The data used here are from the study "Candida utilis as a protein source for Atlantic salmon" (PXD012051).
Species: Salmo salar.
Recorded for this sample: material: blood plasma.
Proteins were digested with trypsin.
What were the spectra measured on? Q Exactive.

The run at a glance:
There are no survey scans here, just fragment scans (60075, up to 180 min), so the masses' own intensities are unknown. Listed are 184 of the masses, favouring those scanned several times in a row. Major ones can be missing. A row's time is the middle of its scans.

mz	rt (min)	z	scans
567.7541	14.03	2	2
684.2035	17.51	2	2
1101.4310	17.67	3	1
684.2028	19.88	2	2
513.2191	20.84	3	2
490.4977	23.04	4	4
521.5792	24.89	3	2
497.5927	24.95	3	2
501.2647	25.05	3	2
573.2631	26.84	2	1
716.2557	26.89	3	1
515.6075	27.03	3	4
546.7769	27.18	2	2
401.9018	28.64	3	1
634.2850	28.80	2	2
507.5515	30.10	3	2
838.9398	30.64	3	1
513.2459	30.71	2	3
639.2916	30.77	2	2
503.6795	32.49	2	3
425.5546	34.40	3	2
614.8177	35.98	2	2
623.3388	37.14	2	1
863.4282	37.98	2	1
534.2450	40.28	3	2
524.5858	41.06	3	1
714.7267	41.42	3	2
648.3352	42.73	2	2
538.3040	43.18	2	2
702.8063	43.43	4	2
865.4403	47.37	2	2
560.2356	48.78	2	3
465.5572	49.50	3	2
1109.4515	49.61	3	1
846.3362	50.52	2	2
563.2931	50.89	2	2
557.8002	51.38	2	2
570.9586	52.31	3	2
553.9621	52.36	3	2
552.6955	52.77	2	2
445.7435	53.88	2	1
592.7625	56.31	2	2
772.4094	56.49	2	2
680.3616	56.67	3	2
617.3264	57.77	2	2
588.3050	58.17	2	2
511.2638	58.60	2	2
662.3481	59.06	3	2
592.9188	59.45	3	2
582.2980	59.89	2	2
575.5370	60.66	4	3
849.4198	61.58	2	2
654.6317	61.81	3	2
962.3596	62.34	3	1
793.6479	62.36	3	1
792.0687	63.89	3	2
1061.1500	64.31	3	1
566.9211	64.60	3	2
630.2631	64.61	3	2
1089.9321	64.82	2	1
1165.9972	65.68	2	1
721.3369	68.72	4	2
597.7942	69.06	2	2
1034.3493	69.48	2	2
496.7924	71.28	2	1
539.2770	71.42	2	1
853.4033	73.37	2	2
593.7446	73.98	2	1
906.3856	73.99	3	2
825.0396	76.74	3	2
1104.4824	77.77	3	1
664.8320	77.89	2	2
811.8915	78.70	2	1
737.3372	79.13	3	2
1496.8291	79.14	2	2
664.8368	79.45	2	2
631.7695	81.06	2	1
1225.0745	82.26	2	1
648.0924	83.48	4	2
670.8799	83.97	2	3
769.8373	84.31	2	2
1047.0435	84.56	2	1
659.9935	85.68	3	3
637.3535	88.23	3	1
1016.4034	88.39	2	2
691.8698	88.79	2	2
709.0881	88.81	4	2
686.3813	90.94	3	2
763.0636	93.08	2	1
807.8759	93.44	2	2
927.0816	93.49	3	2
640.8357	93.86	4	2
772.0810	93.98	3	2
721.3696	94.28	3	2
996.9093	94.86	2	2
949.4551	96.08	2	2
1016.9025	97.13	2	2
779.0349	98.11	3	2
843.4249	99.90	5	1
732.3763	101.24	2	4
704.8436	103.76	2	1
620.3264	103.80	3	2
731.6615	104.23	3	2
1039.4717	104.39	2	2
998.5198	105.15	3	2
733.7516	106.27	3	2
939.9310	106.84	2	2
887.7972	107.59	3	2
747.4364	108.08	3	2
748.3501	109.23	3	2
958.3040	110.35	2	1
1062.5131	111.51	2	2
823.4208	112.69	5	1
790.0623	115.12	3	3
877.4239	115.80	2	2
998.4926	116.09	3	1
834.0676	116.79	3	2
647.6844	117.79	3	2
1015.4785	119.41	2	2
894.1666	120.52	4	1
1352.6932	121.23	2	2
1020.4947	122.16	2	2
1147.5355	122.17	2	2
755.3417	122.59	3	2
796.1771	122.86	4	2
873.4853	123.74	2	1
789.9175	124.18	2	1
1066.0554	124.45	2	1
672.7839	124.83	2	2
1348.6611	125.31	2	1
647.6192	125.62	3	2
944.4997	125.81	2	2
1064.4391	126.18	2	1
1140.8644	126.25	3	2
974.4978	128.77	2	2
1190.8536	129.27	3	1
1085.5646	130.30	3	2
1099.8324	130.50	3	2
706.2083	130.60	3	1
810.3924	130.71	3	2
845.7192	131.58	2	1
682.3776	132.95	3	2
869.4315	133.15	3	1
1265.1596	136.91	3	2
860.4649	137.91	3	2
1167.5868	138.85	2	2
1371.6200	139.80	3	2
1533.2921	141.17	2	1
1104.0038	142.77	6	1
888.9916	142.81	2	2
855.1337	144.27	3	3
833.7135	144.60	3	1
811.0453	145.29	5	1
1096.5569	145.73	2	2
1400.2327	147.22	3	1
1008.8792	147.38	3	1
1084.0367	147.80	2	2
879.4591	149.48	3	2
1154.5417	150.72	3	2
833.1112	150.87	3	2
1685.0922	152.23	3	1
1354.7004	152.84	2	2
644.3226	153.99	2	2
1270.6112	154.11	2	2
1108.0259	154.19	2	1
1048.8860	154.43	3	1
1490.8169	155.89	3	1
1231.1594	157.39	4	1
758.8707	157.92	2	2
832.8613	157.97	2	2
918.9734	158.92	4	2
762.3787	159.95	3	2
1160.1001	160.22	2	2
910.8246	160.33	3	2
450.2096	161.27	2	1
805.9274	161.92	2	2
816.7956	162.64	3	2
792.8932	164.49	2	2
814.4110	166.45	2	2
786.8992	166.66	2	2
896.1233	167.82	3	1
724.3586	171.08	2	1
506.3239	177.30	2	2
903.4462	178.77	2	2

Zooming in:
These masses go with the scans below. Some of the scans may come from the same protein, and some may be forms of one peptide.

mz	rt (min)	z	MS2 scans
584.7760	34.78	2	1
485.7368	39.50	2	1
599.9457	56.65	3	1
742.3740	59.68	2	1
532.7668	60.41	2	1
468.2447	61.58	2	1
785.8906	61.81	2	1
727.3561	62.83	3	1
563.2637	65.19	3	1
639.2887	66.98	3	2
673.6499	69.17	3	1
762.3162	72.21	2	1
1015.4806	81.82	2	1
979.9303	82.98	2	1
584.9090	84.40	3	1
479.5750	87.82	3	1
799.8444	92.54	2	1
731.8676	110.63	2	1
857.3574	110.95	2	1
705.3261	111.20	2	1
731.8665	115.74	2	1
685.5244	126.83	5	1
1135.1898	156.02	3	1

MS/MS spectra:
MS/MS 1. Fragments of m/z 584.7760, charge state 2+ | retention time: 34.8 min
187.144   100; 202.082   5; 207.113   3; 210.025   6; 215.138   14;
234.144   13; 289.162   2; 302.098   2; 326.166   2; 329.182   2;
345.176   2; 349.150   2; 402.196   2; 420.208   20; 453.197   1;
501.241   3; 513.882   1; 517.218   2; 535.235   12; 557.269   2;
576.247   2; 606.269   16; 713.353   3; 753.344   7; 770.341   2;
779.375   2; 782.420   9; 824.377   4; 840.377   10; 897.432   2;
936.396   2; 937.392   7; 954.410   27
Likeliest peptide: TINSFADGESK
Reliability: almost certain
Also possible: none in contention
Labelled peaks: 187.144 a2; 202.082 internal NS; 215.138 b2; 234.144 y2; 302.098 internal DGE; 329.182 b3; 345.176 y3-H2O; 349.150 internal NSF; 402.196 y4-H2O; 420.208 y4; 517.218 y5-H2O; 535.235 y5; 606.269 y6; 753.344 y7; 840.377 y8; 936.396 y9-H2O; 937.392 y9-NH3; 954.410 y9

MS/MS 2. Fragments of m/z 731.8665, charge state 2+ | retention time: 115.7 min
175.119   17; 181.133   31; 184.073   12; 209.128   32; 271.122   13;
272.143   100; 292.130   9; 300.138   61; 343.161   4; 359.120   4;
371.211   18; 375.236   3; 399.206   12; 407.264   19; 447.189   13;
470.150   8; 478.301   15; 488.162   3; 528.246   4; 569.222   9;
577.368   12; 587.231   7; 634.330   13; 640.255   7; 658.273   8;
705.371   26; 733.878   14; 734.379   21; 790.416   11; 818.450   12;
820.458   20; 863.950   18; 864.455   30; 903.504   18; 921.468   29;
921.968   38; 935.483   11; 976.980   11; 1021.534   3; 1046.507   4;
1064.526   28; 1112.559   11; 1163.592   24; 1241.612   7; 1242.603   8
Likeliest peptide: (+26.02)-C(+57.02)LVEDAGDVAFIK
Reliability: highly likely
Also possible: none in contention
Labelled peaks: 272.143 a2; 300.138 b2; 343.161 internal AGDV; 359.120 internal DAGD; 371.211 a3; 399.206 b3; 407.264 y3; 478.301 y4; 528.246 b4; 577.368 y5; 820.458 y8; 935.483 y9; 1046.507 y10-H2O; 1064.526 y10; 1163.592 y11

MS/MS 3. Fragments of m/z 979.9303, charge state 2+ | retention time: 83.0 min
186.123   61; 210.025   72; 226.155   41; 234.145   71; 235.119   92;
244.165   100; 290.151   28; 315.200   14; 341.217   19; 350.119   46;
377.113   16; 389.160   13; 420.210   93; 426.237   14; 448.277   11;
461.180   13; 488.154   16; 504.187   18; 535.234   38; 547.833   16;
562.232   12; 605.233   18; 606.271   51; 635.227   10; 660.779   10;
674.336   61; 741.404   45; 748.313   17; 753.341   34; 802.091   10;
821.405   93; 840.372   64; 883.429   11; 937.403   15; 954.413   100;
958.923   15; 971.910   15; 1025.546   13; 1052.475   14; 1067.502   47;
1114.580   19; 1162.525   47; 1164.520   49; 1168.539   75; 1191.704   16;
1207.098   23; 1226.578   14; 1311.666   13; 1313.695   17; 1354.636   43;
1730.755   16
Likeliest peptide: GK(+43.01)C(+57.02)DTWTINSFADGESK
Reliability: about even
Also possible: (+43.01)-GKC(+57.02)DTWTINSFADGESK [about even]
Labelled peaks under the best match: 234.145 y2; 377.113 internal C(+57.02)DT; 389.160 b3; 420.210 y4; 504.187 b4; 535.234 y5; 605.233 b5; 606.271 y6; 753.341 y7; 840.372 y8; 954.413 y9; 1067.502 y10; 1168.539 y11; 1354.636 y12

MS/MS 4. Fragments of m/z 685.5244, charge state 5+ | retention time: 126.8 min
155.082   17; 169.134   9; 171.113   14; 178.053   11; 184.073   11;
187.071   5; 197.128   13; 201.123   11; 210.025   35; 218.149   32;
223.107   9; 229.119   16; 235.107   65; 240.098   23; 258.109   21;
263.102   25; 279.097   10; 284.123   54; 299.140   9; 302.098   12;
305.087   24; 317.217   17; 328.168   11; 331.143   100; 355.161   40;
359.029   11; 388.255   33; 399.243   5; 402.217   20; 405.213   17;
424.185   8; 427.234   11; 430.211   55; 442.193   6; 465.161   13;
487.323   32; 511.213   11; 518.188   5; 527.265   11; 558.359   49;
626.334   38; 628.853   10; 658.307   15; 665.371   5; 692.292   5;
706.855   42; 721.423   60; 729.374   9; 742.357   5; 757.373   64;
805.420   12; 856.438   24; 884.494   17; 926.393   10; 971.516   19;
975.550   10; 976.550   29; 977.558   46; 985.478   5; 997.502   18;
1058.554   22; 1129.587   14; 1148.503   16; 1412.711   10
Likeliest peptide: C(+57.02)GLVPVMVEQYDADLC(+57.02)SAPGEASSYYAVAVAK with an M+3 precursor
Reliability: almost certain
Also possible: none in contention
Labelled peaks: 155.082 internal PG; 169.134 internal VP-CO; 171.113 internal GL; 187.071 internal DA; 197.128 internal VP; 201.123 y2-NH3; 218.149 y2; 229.119 internal VE; 235.107 internal YA; 240.098 internal EQ-H2O; 258.109 internal EQ; 279.097 internal YD; 284.123 internal PGE; 302.098 internal DAD; 317.217 y3; 328.168 internal PVM; 331.143 b3; 355.161 internal APGE; 388.255 y4; 402.217 a4; 405.213 internal YAVA; 427.234 internal VPVM; 430.211 b4; 442.193 internal PGEAS; 465.161 internal YDAD; 487.323 y5; 527.265 b5; 558.359 y6; 626.334 b6; 706.855 y14++; 721.423 y7; 729.374 a7; 757.373 b7; 856.438 b8; 884.494 y8; 971.516 y9; 985.478 b9; 1058.554 y10; 1129.587 y11; 1412.711 y14

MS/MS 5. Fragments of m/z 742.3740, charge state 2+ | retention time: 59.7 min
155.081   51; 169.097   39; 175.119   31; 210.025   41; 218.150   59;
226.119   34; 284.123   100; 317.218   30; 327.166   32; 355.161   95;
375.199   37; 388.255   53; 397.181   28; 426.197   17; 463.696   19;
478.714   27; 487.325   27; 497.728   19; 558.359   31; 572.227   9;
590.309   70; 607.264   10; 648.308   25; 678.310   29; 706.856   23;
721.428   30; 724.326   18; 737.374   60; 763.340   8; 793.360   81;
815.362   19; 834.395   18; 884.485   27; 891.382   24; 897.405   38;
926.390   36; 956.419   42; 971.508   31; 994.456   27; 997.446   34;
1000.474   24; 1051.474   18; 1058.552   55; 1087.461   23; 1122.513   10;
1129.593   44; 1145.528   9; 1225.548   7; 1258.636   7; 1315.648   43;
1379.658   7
Likeliest peptide: APGEASSYYAVAVAK
Reliability: almost certain
Also possible: none in contention
Labelled peaks: 155.081 internal PG; 169.097 b2; 218.150 y2; 226.119 b3; 284.123 internal PGE; 317.218 y3; 327.166 a4; 355.161 b4; 388.255 y4; 426.197 b5; 487.325 y5; 558.359 y6; 706.856 y14++; 721.428 y7; 884.485 y8; 926.390 b9; 971.508 y9; 1058.552 y10; 1129.593 y11; 1258.636 y12; 1315.648 y13

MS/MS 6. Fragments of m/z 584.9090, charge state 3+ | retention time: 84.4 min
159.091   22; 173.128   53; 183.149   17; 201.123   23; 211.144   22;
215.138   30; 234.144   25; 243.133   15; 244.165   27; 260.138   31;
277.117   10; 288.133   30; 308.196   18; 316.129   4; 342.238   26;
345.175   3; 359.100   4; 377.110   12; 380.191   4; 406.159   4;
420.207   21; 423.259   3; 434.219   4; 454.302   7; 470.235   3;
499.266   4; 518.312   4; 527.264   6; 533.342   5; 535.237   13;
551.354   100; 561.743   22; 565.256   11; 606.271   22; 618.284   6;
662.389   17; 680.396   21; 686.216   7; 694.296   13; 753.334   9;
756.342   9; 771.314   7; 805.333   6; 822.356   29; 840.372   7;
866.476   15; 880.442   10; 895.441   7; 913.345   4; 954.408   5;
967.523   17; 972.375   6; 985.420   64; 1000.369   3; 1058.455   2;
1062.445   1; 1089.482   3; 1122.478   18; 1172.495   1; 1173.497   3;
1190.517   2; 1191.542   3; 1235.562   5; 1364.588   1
Likeliest peptide: unidentified

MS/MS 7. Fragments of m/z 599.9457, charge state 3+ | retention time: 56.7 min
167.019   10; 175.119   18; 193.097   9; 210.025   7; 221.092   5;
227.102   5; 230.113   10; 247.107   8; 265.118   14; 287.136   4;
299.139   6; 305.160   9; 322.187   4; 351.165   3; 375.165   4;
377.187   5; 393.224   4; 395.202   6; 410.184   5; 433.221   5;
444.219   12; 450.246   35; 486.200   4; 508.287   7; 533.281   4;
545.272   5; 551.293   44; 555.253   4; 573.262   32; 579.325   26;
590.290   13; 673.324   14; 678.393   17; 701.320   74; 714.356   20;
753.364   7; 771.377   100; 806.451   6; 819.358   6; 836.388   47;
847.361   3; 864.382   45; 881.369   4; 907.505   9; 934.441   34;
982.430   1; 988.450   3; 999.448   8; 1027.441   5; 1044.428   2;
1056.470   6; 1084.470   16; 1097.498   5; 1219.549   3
Likeliest peptide: ARSEEQYYGYTGAFR
Reliability: almost certain
Also possible: none in contention
Labelled peaks: 175.119 y1; 193.097 internal YG-CO; 221.092 internal YG; 230.113 internal TGA; 247.107 internal YT-H2O; 265.118 internal YT; 287.136 b5++; 305.160 y2-NH3; 322.187 y2; 351.165 b6++; 377.187 y7-H2O++; 393.224 y3; 433.221 y4-NH3; 444.219 b4; 450.246 y4; 533.281 y5-H2O; 551.293 y5; 555.253 b5-H2O; 573.262 b5; 673.324 a6; 701.320 b6; 714.356 y6; 753.364 y7-H2O; 771.377 y7; 836.388 a7; 847.361 b7-NH3; 864.382 b7; 934.441 y8; 999.448 a8; 1027.441 b8; 1056.470 a9; 1084.470 b9; 1097.498 y9

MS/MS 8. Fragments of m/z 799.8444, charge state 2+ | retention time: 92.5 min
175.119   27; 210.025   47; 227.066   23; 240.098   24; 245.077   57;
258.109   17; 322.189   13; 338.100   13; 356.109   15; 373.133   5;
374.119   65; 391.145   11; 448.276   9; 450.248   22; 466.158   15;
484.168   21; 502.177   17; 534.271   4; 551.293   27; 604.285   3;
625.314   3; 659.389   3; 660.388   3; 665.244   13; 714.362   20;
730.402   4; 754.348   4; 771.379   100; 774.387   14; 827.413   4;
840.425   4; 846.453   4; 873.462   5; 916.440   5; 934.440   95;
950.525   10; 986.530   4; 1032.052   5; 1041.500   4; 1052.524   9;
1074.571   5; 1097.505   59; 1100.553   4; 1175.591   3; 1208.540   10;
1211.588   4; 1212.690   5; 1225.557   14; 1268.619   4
Compared with scan 7, this peptide measures about 199.14 Da lighter. The peaks in common include scan 7's y1, y2, y4, y5, y6, y7, y8 and y9. Moved by the same mass: that scan's b4 to 245.077 (b2 here), b5 to 374.119 (b3 here), b6 to 502.177 (b4 here), b7 to 665.244 (b5 here).
Likeliest peptide: (+27.99)-SEEQYYGYTGAFR
Reliability: more likely than not
Also possible: S(+27.99)EEQYYGYTGAFR [less likely]
Labelled peaks under the best match: 175.119 y1; 227.066 b2-H2O; 240.098 internal EQ-H2O; 245.077 b2; 258.109 internal EQ; 322.189 y2; 356.109 b3-H2O; 374.119 b3; 450.248 y4; 484.168 b4-H2O; 502.177 b4; 534.271 y5-NH3; 551.293 y5; 604.285 y10-H2O++; 665.244 b5; 714.362 y6; 754.348 y7-NH3; 771.379 y7; 916.440 y8-H2O; 934.440 y8; 1097.505 y9; 1208.540 y10-NH3; 1225.557 y10

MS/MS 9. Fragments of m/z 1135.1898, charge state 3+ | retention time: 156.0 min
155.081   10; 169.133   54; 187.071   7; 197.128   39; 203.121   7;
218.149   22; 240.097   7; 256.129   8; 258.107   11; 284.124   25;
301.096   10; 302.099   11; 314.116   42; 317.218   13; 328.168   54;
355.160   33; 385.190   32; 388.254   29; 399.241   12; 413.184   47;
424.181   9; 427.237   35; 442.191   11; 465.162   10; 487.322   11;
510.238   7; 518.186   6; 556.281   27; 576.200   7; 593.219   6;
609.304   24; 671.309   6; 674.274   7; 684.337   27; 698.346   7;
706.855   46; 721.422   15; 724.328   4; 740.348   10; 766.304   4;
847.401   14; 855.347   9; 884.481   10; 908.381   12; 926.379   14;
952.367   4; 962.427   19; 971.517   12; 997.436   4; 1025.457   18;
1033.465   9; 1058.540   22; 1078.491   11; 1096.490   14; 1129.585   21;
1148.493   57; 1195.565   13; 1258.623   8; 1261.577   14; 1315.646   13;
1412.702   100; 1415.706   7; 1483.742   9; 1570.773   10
Relative to scan 5, this peptide measures about 1919.81 Da heavier. The peaks in common include that scan's y7, y8, y9, y10, y11, y12, y13 and y14++.
Likeliest peptide: C(+39.99)GLVPVMVEQYDADLC(+57.02)SAPGEASSYYAVAVAK
Reliability: more likely than not
Also possible: none in contention
Labelled peaks: 155.081 internal PG; 169.133 internal VP-CO; 187.071 internal DA; 197.128 internal VP; 218.149 y2; 240.097 internal EQ-H2O; 256.129 internal SAP; 258.107 internal EQ; 284.124 internal PGE; 302.099 internal DAD; 314.116 b3; 317.218 y3; 328.168 internal PVM; 355.160 internal APGE; 385.190 a4; 388.254 y4; 413.184 b4; 427.237 internal VPVM; 442.191 internal PGEAS; 465.162 internal YDAD; 487.322 y5; 510.238 b5; 556.281 internal PVMVE; 609.304 b6; 684.337 internal PVMVEQ; 698.346 y14-NH3++; 706.855 y14++; 721.422 y7; 740.348 b7; 884.481 y8; 971.517 y9; 1058.540 y10; 1129.585 y11; 1258.623 y12; 1315.646 y13; 1412.702 y14; 1483.742 y15; 1570.773 y16

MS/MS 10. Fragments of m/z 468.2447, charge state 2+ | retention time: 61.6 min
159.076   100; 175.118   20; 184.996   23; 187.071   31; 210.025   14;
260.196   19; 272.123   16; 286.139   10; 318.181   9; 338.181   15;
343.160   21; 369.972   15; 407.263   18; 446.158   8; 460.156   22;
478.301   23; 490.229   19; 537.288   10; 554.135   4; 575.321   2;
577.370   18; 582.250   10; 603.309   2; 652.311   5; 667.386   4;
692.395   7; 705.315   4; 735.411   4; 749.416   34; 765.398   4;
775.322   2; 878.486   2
Compared with scan 2, the neutral mass is about 527.24 Da lighter. Shared peaks include scan 2's y3, y4 and y5.
Likeliest peptide: DAGDVAFIK
Reliability: almost certain
Also possible: none in contention
Labelled peaks: 159.076 a2; 187.071 b2; 260.196 y2; 272.123 internal GDV; 286.139 internal DVA; 318.181 internal VAF; 343.160 internal AGDV; 407.263 y3; 478.301 y4; 577.370 y5; 692.395 y6; 749.416 y7

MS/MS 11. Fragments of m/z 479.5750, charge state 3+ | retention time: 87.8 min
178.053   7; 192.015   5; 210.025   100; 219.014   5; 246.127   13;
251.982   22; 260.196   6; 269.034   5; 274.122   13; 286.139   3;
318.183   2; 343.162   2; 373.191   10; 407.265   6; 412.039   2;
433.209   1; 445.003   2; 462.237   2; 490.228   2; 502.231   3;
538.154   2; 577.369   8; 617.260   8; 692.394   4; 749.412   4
Against scan 2, this peptide measures about 26.02 Da lighter. Recurring here: scan 2's y3 and y5. Moved by the same mass: scan 2's b2 to 274.122, b3 to 373.191, b4 to 502.231.
Likeliest peptide: C(+57.02)LVEDAGDVAFIK
Reliability: almost certain
Also possible: none in contention
Labelled peaks: 246.127 a2; 260.196 y2; 274.122 b2; 286.139 internal DVA; 318.183 internal VAF; 343.162 internal AGDV; 373.191 b3; 407.265 y3; 433.209 internal DVAF; 502.231 b4; 577.369 y5; 617.260 b5; 692.394 y6; 749.412 y7

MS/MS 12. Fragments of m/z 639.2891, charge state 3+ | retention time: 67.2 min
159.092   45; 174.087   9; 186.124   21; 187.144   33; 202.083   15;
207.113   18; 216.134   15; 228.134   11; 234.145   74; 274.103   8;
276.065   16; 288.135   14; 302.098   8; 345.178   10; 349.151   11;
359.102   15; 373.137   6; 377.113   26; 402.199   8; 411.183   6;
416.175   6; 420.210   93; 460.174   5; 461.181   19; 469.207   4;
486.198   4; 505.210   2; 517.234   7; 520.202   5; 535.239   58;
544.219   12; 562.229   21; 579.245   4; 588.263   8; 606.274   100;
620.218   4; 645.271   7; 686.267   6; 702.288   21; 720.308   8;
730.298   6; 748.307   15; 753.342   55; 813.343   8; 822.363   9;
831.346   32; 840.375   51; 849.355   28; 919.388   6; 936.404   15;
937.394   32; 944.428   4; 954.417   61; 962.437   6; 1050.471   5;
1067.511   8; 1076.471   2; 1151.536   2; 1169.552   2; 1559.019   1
Relative to scan 1, this peptide measures about 747.31 Da heavier. Shared peaks include scan 1's y2, y4, y5, y6, y7, y8 and y9. Moved by the same mass: scan 1's b2 to 962.437 (b8 here).
Likeliest peptide: GKC(+57.02)DTWTINSFADGESK
Reliability: almost certain
Also possible: none in contention
Labelled peaks: 159.092 immonium W; 174.087 internal NS-CO; 186.124 b2; 202.083 internal NS; 216.134 y2-H2O; 228.134 internal IN; 234.145 y2; 274.103 internal GES; 276.065 internal C(+57.02)D; 288.135 internal TW; 302.098 internal DGE; 345.178 y3-H2O; 349.151 internal NSF; 359.102 internal C(+57.02)DT-H2O; 373.137 internal ADGE; 377.113 internal C(+57.02)DT; 402.199 y4-H2O; 416.175 b7-H2O++; 420.210 y4; 461.181 b4; 505.210 internal KC(+57.02)DT; 535.239 y5; 544.219 b5-H2O; 562.229 b5; 588.263 y6-H2O; 606.274 y6; 730.298 b6-H2O; 748.307 b6; 753.342 y7; 822.363 y8-H2O; 831.346 b7-H2O; 840.375 y8; 849.355 b7; 936.404 y9-H2O; 937.394 y9-NH3; 944.428 b8-H2O; 954.417 y9; 962.437 b8; 1050.471 y10-NH3; 1067.511 y10

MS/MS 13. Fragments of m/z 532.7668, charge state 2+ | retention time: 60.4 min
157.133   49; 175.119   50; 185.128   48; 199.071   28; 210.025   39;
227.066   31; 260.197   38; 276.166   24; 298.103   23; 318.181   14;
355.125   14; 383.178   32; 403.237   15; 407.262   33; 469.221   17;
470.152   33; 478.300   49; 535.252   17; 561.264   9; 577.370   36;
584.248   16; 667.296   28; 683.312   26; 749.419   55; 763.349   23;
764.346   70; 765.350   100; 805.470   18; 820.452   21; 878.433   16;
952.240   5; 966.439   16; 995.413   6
Relative to scan 10, the neutral mass is about 129.04 Da heavier. Recurring here: scan 10's y2, y3, y4, y5 and y7.
Likeliest peptide: EDAGDVAFIK
Reliability: almost certain
Also possible: none in contention
Labelled peaks: 227.066 b2-H2O; 260.197 y2; 298.103 b3-H2O; 318.181 internal VAF; 355.125 b4-H2O; 407.262 y3; 470.152 b5-H2O; 478.300 y4; 577.370 y5; 749.419 y7; 820.452 y8

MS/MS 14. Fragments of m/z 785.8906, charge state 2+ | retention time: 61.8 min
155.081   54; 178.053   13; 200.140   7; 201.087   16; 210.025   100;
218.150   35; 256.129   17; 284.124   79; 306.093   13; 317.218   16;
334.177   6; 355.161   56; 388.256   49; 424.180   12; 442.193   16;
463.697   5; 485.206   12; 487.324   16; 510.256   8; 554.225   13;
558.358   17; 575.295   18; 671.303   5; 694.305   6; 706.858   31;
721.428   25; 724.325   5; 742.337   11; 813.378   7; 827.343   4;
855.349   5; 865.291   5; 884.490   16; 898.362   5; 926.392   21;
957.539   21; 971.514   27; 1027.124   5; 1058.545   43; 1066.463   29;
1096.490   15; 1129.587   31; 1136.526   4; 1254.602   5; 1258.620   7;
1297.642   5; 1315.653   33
Relative to scan 5, the neutral mass is about 87.03 Da heavier. Shared peaks include scan 5's y7, y8, y9, y10, y11, y12, y13 and y14++. Moved by the same mass: that scan's b2 to 256.129 (b3 here), b4 to 442.193 (b5 here).
Likeliest peptide: SAPGEASSYYAVAVAK
Reliability: almost certain
Also possible: none in contention
Labelled peaks: 155.081 internal PG; 200.140 y2-H2O; 201.087 internal EA; 218.150 y2; 256.129 b3; 284.124 internal PGE; 317.218 y3; 334.177 internal YAV; 355.161 internal APGE; 388.256 y4; 424.180 b5-H2O; 442.193 b5; 485.206 internal SYYA; 487.324 y5; 558.358 y6; 706.858 y14++; 721.428 y7; 884.490 y8; 971.514 y9; 1058.545 y10; 1129.587 y11; 1258.620 y12; 1297.642 y13-H2O; 1315.653 y13

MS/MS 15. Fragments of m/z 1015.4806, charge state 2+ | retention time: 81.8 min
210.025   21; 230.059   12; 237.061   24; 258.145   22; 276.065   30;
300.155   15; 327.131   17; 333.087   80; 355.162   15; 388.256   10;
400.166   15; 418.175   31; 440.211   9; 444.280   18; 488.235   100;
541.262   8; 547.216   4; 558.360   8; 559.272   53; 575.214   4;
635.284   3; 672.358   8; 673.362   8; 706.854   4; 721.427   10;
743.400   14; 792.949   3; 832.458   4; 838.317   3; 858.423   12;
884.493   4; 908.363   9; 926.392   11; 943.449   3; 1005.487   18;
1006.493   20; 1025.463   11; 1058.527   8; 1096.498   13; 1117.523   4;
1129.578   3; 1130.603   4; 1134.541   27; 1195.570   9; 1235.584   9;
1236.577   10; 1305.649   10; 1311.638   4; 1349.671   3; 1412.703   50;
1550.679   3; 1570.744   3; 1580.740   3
Relative to scan 14, the neutral mass is about 459.18 Da heavier. The peaks in common include that scan's y4, y6, y7, y8, y11 and y14++.
Likeliest peptide: ADLC(+57.02)SAPGEASSYYAVAVAK
Reliability: highly likely
Also possible: none in contention
Labelled peaks: 300.155 b3; 388.256 y4; 547.216 b5; 558.360 y6; 706.854 y14++; 721.427 y7; 884.493 y8; 1129.578 y11; 1412.703 y14

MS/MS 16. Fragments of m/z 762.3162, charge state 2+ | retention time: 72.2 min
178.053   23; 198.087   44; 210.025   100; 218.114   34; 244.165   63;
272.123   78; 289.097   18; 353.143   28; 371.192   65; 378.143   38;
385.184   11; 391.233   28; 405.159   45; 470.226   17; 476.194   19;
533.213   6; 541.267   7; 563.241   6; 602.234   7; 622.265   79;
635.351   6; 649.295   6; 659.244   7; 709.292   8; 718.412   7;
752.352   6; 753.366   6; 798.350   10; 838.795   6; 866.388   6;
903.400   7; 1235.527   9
Likeliest peptide: GC(+57.02)APGSEVGSPFC(+57.02)AQ
Reliability: highly likely
Also possible: none in contention
Labelled peaks: 218.114 y2; 289.097 b3; 378.143 y3; 405.159 internal PFC(+57.02); 470.226 internal PGSEV; 476.194 internal PFC(+57.02)A; 622.265 y5; 659.244 b7; 709.292 y6; 1235.527 y12

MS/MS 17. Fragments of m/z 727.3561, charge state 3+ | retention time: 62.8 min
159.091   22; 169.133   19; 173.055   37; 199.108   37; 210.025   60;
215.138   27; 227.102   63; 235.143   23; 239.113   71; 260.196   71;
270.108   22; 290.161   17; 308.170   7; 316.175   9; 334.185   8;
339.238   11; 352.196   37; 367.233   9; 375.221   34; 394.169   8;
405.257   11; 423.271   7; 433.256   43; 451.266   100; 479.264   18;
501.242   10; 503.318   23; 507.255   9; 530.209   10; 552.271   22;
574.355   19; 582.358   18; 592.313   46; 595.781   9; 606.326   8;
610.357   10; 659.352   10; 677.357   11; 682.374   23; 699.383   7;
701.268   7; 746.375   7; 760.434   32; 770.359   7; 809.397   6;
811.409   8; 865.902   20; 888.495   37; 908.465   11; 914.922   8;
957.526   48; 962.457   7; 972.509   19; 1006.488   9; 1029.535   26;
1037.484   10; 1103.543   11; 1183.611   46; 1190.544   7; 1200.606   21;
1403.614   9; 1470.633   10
Likeliest peptide: HTIVPESTDGNGPDWAKDLK
Reliability: almost certain
Also possible: none in contention
Labelled peaks: 159.091 immonium W; 173.055 internal DG; 199.108 internal PE-CO; 215.138 internal TI; 227.102 internal PE; 239.113 b2; 260.196 y2; 270.108 internal GPD; 334.185 b3-H2O; 352.196 b3; 375.221 y3; 423.271 a4; 433.256 b4-H2O; 451.266 b4; 501.242 internal DWAK; 503.318 y4; 530.209 internal PESTD; 574.355 y5; 595.781 b12-H2O++; 659.352 b6-H2O; 677.357 b6; 746.375 b7-H2O; 760.434 y6; 962.457 b9-H2O; 972.509 y8; 1029.535 y9; 1037.484 b10; 1190.544 b12-H2O; 1200.606 y11; 1403.614 b14-NH3

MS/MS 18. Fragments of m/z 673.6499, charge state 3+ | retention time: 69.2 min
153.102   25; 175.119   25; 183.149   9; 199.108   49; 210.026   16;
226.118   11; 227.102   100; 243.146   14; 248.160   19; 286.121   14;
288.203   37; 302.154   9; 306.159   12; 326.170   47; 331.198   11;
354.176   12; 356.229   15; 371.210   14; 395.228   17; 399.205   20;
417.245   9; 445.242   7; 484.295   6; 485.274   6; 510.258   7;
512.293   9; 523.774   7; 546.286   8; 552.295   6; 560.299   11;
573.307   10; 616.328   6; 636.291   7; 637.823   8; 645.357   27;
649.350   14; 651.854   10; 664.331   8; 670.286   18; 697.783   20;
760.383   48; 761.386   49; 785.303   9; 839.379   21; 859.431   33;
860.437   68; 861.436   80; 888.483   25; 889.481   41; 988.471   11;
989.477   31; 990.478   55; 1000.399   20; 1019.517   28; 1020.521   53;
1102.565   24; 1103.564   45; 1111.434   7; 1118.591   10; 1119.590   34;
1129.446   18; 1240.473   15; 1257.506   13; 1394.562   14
Likeliest peptide: IPMGLIHQETNDC(+57.02)DFTK
Reliability: almost certain
Also possible: none in contention
Labelled peaks: 183.149 a2; 248.160 y2; 286.121 internal PMG; 302.154 internal MGL; 371.210 a4; 395.228 y3; 399.205 b4; 484.295 a5; 510.258 y4; 512.293 b5; 649.350 internal PMGLIH; 670.286 y5; 697.783 y11++; 785.303 y6; 839.379 y14++; 1000.399 y8; 1102.565 b10-H2O; 1103.564 b10-NH3; 1111.434 y9-H2O; 1129.446 y9; 1240.473 y10-NH3; 1257.506 y10; 1394.562 y11

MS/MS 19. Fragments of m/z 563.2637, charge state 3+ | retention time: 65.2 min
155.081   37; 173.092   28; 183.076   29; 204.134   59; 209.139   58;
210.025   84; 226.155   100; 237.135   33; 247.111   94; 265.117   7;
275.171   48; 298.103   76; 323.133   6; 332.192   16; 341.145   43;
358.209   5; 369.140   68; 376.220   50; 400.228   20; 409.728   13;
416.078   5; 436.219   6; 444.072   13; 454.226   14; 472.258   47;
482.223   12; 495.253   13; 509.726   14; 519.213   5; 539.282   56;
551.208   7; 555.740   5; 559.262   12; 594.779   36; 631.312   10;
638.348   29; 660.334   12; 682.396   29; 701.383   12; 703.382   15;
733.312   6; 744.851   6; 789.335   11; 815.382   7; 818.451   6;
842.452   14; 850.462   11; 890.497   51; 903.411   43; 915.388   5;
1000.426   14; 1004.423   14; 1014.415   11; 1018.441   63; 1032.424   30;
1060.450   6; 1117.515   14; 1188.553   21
Likeliest peptide: EADAIAVDGGEVYTAGK with a sodium ion in place of a proton (+21.982 Da) (unlocalised)
Reliability: highly likely
Also possible: none in contention
Labelled peaks: 173.092 a2; 183.076 b2-H2O; 204.134 y2; 265.117 internal YT; 275.171 y3; 298.103 b3-H2O; 358.209 y4-H2O; 369.140 b4-H2O; 376.220 y4; 482.223 b5-H2O; 509.726 y10++; 539.282 y5; 559.262 y11++; 594.779 y12++; 638.348 y6; 903.411 y9; 1000.426 y10-H2O; 1018.441 y10; 1032.424 b11-H2O; 1117.515 y11; 1188.553 y12

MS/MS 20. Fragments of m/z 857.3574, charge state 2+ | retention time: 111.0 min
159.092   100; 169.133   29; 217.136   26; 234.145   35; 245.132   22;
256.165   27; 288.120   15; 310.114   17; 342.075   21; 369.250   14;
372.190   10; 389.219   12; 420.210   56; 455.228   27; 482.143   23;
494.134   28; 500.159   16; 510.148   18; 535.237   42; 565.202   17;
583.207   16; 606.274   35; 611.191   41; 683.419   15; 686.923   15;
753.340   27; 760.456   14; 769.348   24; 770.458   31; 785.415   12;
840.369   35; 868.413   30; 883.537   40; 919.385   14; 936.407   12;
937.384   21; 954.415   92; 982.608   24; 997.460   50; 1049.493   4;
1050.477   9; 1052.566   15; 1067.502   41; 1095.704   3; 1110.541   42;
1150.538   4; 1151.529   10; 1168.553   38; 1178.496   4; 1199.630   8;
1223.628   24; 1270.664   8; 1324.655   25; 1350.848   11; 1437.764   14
Likeliest peptide: unknown

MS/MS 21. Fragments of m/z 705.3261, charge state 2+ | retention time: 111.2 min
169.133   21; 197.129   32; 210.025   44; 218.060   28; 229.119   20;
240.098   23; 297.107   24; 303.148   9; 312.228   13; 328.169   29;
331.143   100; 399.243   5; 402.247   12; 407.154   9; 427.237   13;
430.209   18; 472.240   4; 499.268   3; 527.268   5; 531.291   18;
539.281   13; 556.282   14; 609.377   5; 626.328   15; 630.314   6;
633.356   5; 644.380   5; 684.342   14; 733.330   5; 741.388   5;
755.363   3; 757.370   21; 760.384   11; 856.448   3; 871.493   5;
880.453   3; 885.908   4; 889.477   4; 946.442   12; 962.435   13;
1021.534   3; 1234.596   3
Likeliest peptide: C(+57.02)GLVPVMVEQYD
Reliability: almost certain
Also possible: none in contention
Labelled peaks: 169.133 internal VP-CO; 197.129 internal VP; 218.060 b2; 229.119 internal VE; 297.107 y2; 303.148 a3; 328.169 internal PVM; 331.143 b3; 407.154 y3-H2O; 427.237 internal VPVM; 430.209 b4; 499.268 a5; 527.268 b5; 556.282 internal PVMVE; 626.328 b6; 684.342 internal PVMVEQ; 757.370 b7; 856.448 b8; 962.435 y8-H2O

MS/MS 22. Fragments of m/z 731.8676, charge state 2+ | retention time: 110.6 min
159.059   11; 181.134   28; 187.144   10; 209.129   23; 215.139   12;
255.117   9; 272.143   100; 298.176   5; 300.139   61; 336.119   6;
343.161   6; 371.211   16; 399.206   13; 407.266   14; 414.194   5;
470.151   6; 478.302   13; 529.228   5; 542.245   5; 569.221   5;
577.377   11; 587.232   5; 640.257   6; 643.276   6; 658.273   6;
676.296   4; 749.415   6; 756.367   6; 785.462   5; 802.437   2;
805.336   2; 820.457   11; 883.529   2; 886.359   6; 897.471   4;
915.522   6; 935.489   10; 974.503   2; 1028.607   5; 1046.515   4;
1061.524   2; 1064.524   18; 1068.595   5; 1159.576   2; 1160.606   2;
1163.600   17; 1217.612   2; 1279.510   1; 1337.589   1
The same precursor as scan 2, but 5 min earlier. Shared peaks include scan 2's b3, y3, y4, y5, y8, y9, y10 and y11.
Likeliest peptide: (+26.02)-C(+57.02)LVEDAGDVAFIK
Reliability: highly likely
Also possible: none in contention
Labelled peaks: 159.059 a1; 272.143 a2; 300.139 b2; 343.161 internal AGDV; 371.211 a3; 399.206 b3; 407.266 y3; 478.302 y4; 577.377 y5; 643.276 b5; 749.415 y7; 802.437 y8-H2O; 820.457 y8; 886.359 b8; 935.489 y9; 1046.515 y10-H2O; 1064.524 y10; 1163.600 y11

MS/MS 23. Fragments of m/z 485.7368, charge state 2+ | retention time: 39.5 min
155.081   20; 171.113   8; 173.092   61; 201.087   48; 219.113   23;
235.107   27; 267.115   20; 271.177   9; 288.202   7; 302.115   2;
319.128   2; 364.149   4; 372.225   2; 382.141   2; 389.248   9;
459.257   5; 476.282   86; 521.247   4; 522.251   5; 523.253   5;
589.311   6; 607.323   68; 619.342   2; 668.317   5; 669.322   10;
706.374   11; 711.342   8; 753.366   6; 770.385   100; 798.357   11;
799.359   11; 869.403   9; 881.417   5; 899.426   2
Likeliest peptide: AEYMSTIR
Reliability: almost certain
Also possible: none in contention
Labelled peaks: 173.092 a2; 201.087 b2; 271.177 y2-NH3; 288.202 y2; 364.149 b3; 372.225 y3-NH3; 382.141 internal YMS; 389.248 y3; 459.257 y4-NH3; 476.282 y4; 589.311 y5-H2O; 607.323 y5; 753.366 y6-NH3; 770.385 y6; 881.417 y7-H2O; 899.426 y7

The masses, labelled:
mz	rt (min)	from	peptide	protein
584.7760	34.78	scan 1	TINSFADGESK	tf1 (or a close relative)
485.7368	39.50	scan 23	AEYMSTIR	tf1 (or a close relative)
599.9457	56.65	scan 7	ARSEEQYYGYTGAFR	tf1 (or a close relative)
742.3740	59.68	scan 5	APGEASSYYAVAVAK	tf1 (or a close relative)
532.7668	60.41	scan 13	EDAGDVAFIK	tf1 (or a close relative)
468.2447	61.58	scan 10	DAGDVAFIK	tf1 (or a close relative)
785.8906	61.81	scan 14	SAPGEASSYYAVAVAK	tf1 (or a close relative)
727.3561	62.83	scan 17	HTIVPESTDGNGPDWAKDLK	tf1 (or a close relative)
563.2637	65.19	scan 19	EADAIAVDGGEVYTAGK with a sodium ion in place of a proton (+21.982 Da) (unlocalised)	tf1 (or a close relative)
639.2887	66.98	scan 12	GKC(+57.02)DTWTINSFADGESK	tf1 (or a close relative)
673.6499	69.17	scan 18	IPMGLIHQETNDC(+57.02)DFTK	tf1 (or a close relative)
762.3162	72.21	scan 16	GC(+57.02)APGSEVGSPFC(+57.02)AQ	tf1 (or a close relative)
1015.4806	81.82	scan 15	ADLC(+57.02)SAPGEASSYYAVAVAK	tf1 (or a close relative)
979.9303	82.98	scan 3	GK(+43.01)C(+57.02)DTWTINSFADGESK (site uncertain)	tf1 (or a close relative)
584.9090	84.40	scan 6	not assigned	-
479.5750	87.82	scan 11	C(+57.02)LVEDAGDVAFIK	tf1 (or a close relative)
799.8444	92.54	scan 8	(+27.99)-SEEQYYGYTGAFR (site uncertain)	tf1 (or a close relative)
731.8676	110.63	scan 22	(+26.02)-C(+57.02)LVEDAGDVAFIK	tf1 (or a close relative)
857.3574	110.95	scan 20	not assigned	-
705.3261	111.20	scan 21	C(+57.02)GLVPVMVEQYD	tf1 (or a close relative)
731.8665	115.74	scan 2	(+26.02)-C(+57.02)LVEDAGDVAFIK	tf1 (or a close relative)
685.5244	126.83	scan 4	C(+57.02)GLVPVMVEQYDADLC(+57.02)SAPGEASSYYAVAVAK with an M+3 precursor	tf1 (or a close relative)
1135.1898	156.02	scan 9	C(+39.99)GLVPVMVEQYDADLC(+57.02)SAPGEASSYYAVAVAK (uncertain)	tf1 (or a close relative), if the peptide is right

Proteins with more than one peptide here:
- Scans 1, 2, 3, 4, 5, 7, 8, 10, 11, 12, 13, 14, 15, 16, 17, 18, 19, 21, 22 and 23: 17 peptides of Serotransferrin-1 (tf1, P80426). These scans cover residues 318-325, 351-367, 387-435, 463-479, 484-498 and 514-561 of its 690 residues. Each could also come from a close relative. Scan 9 may belong here too.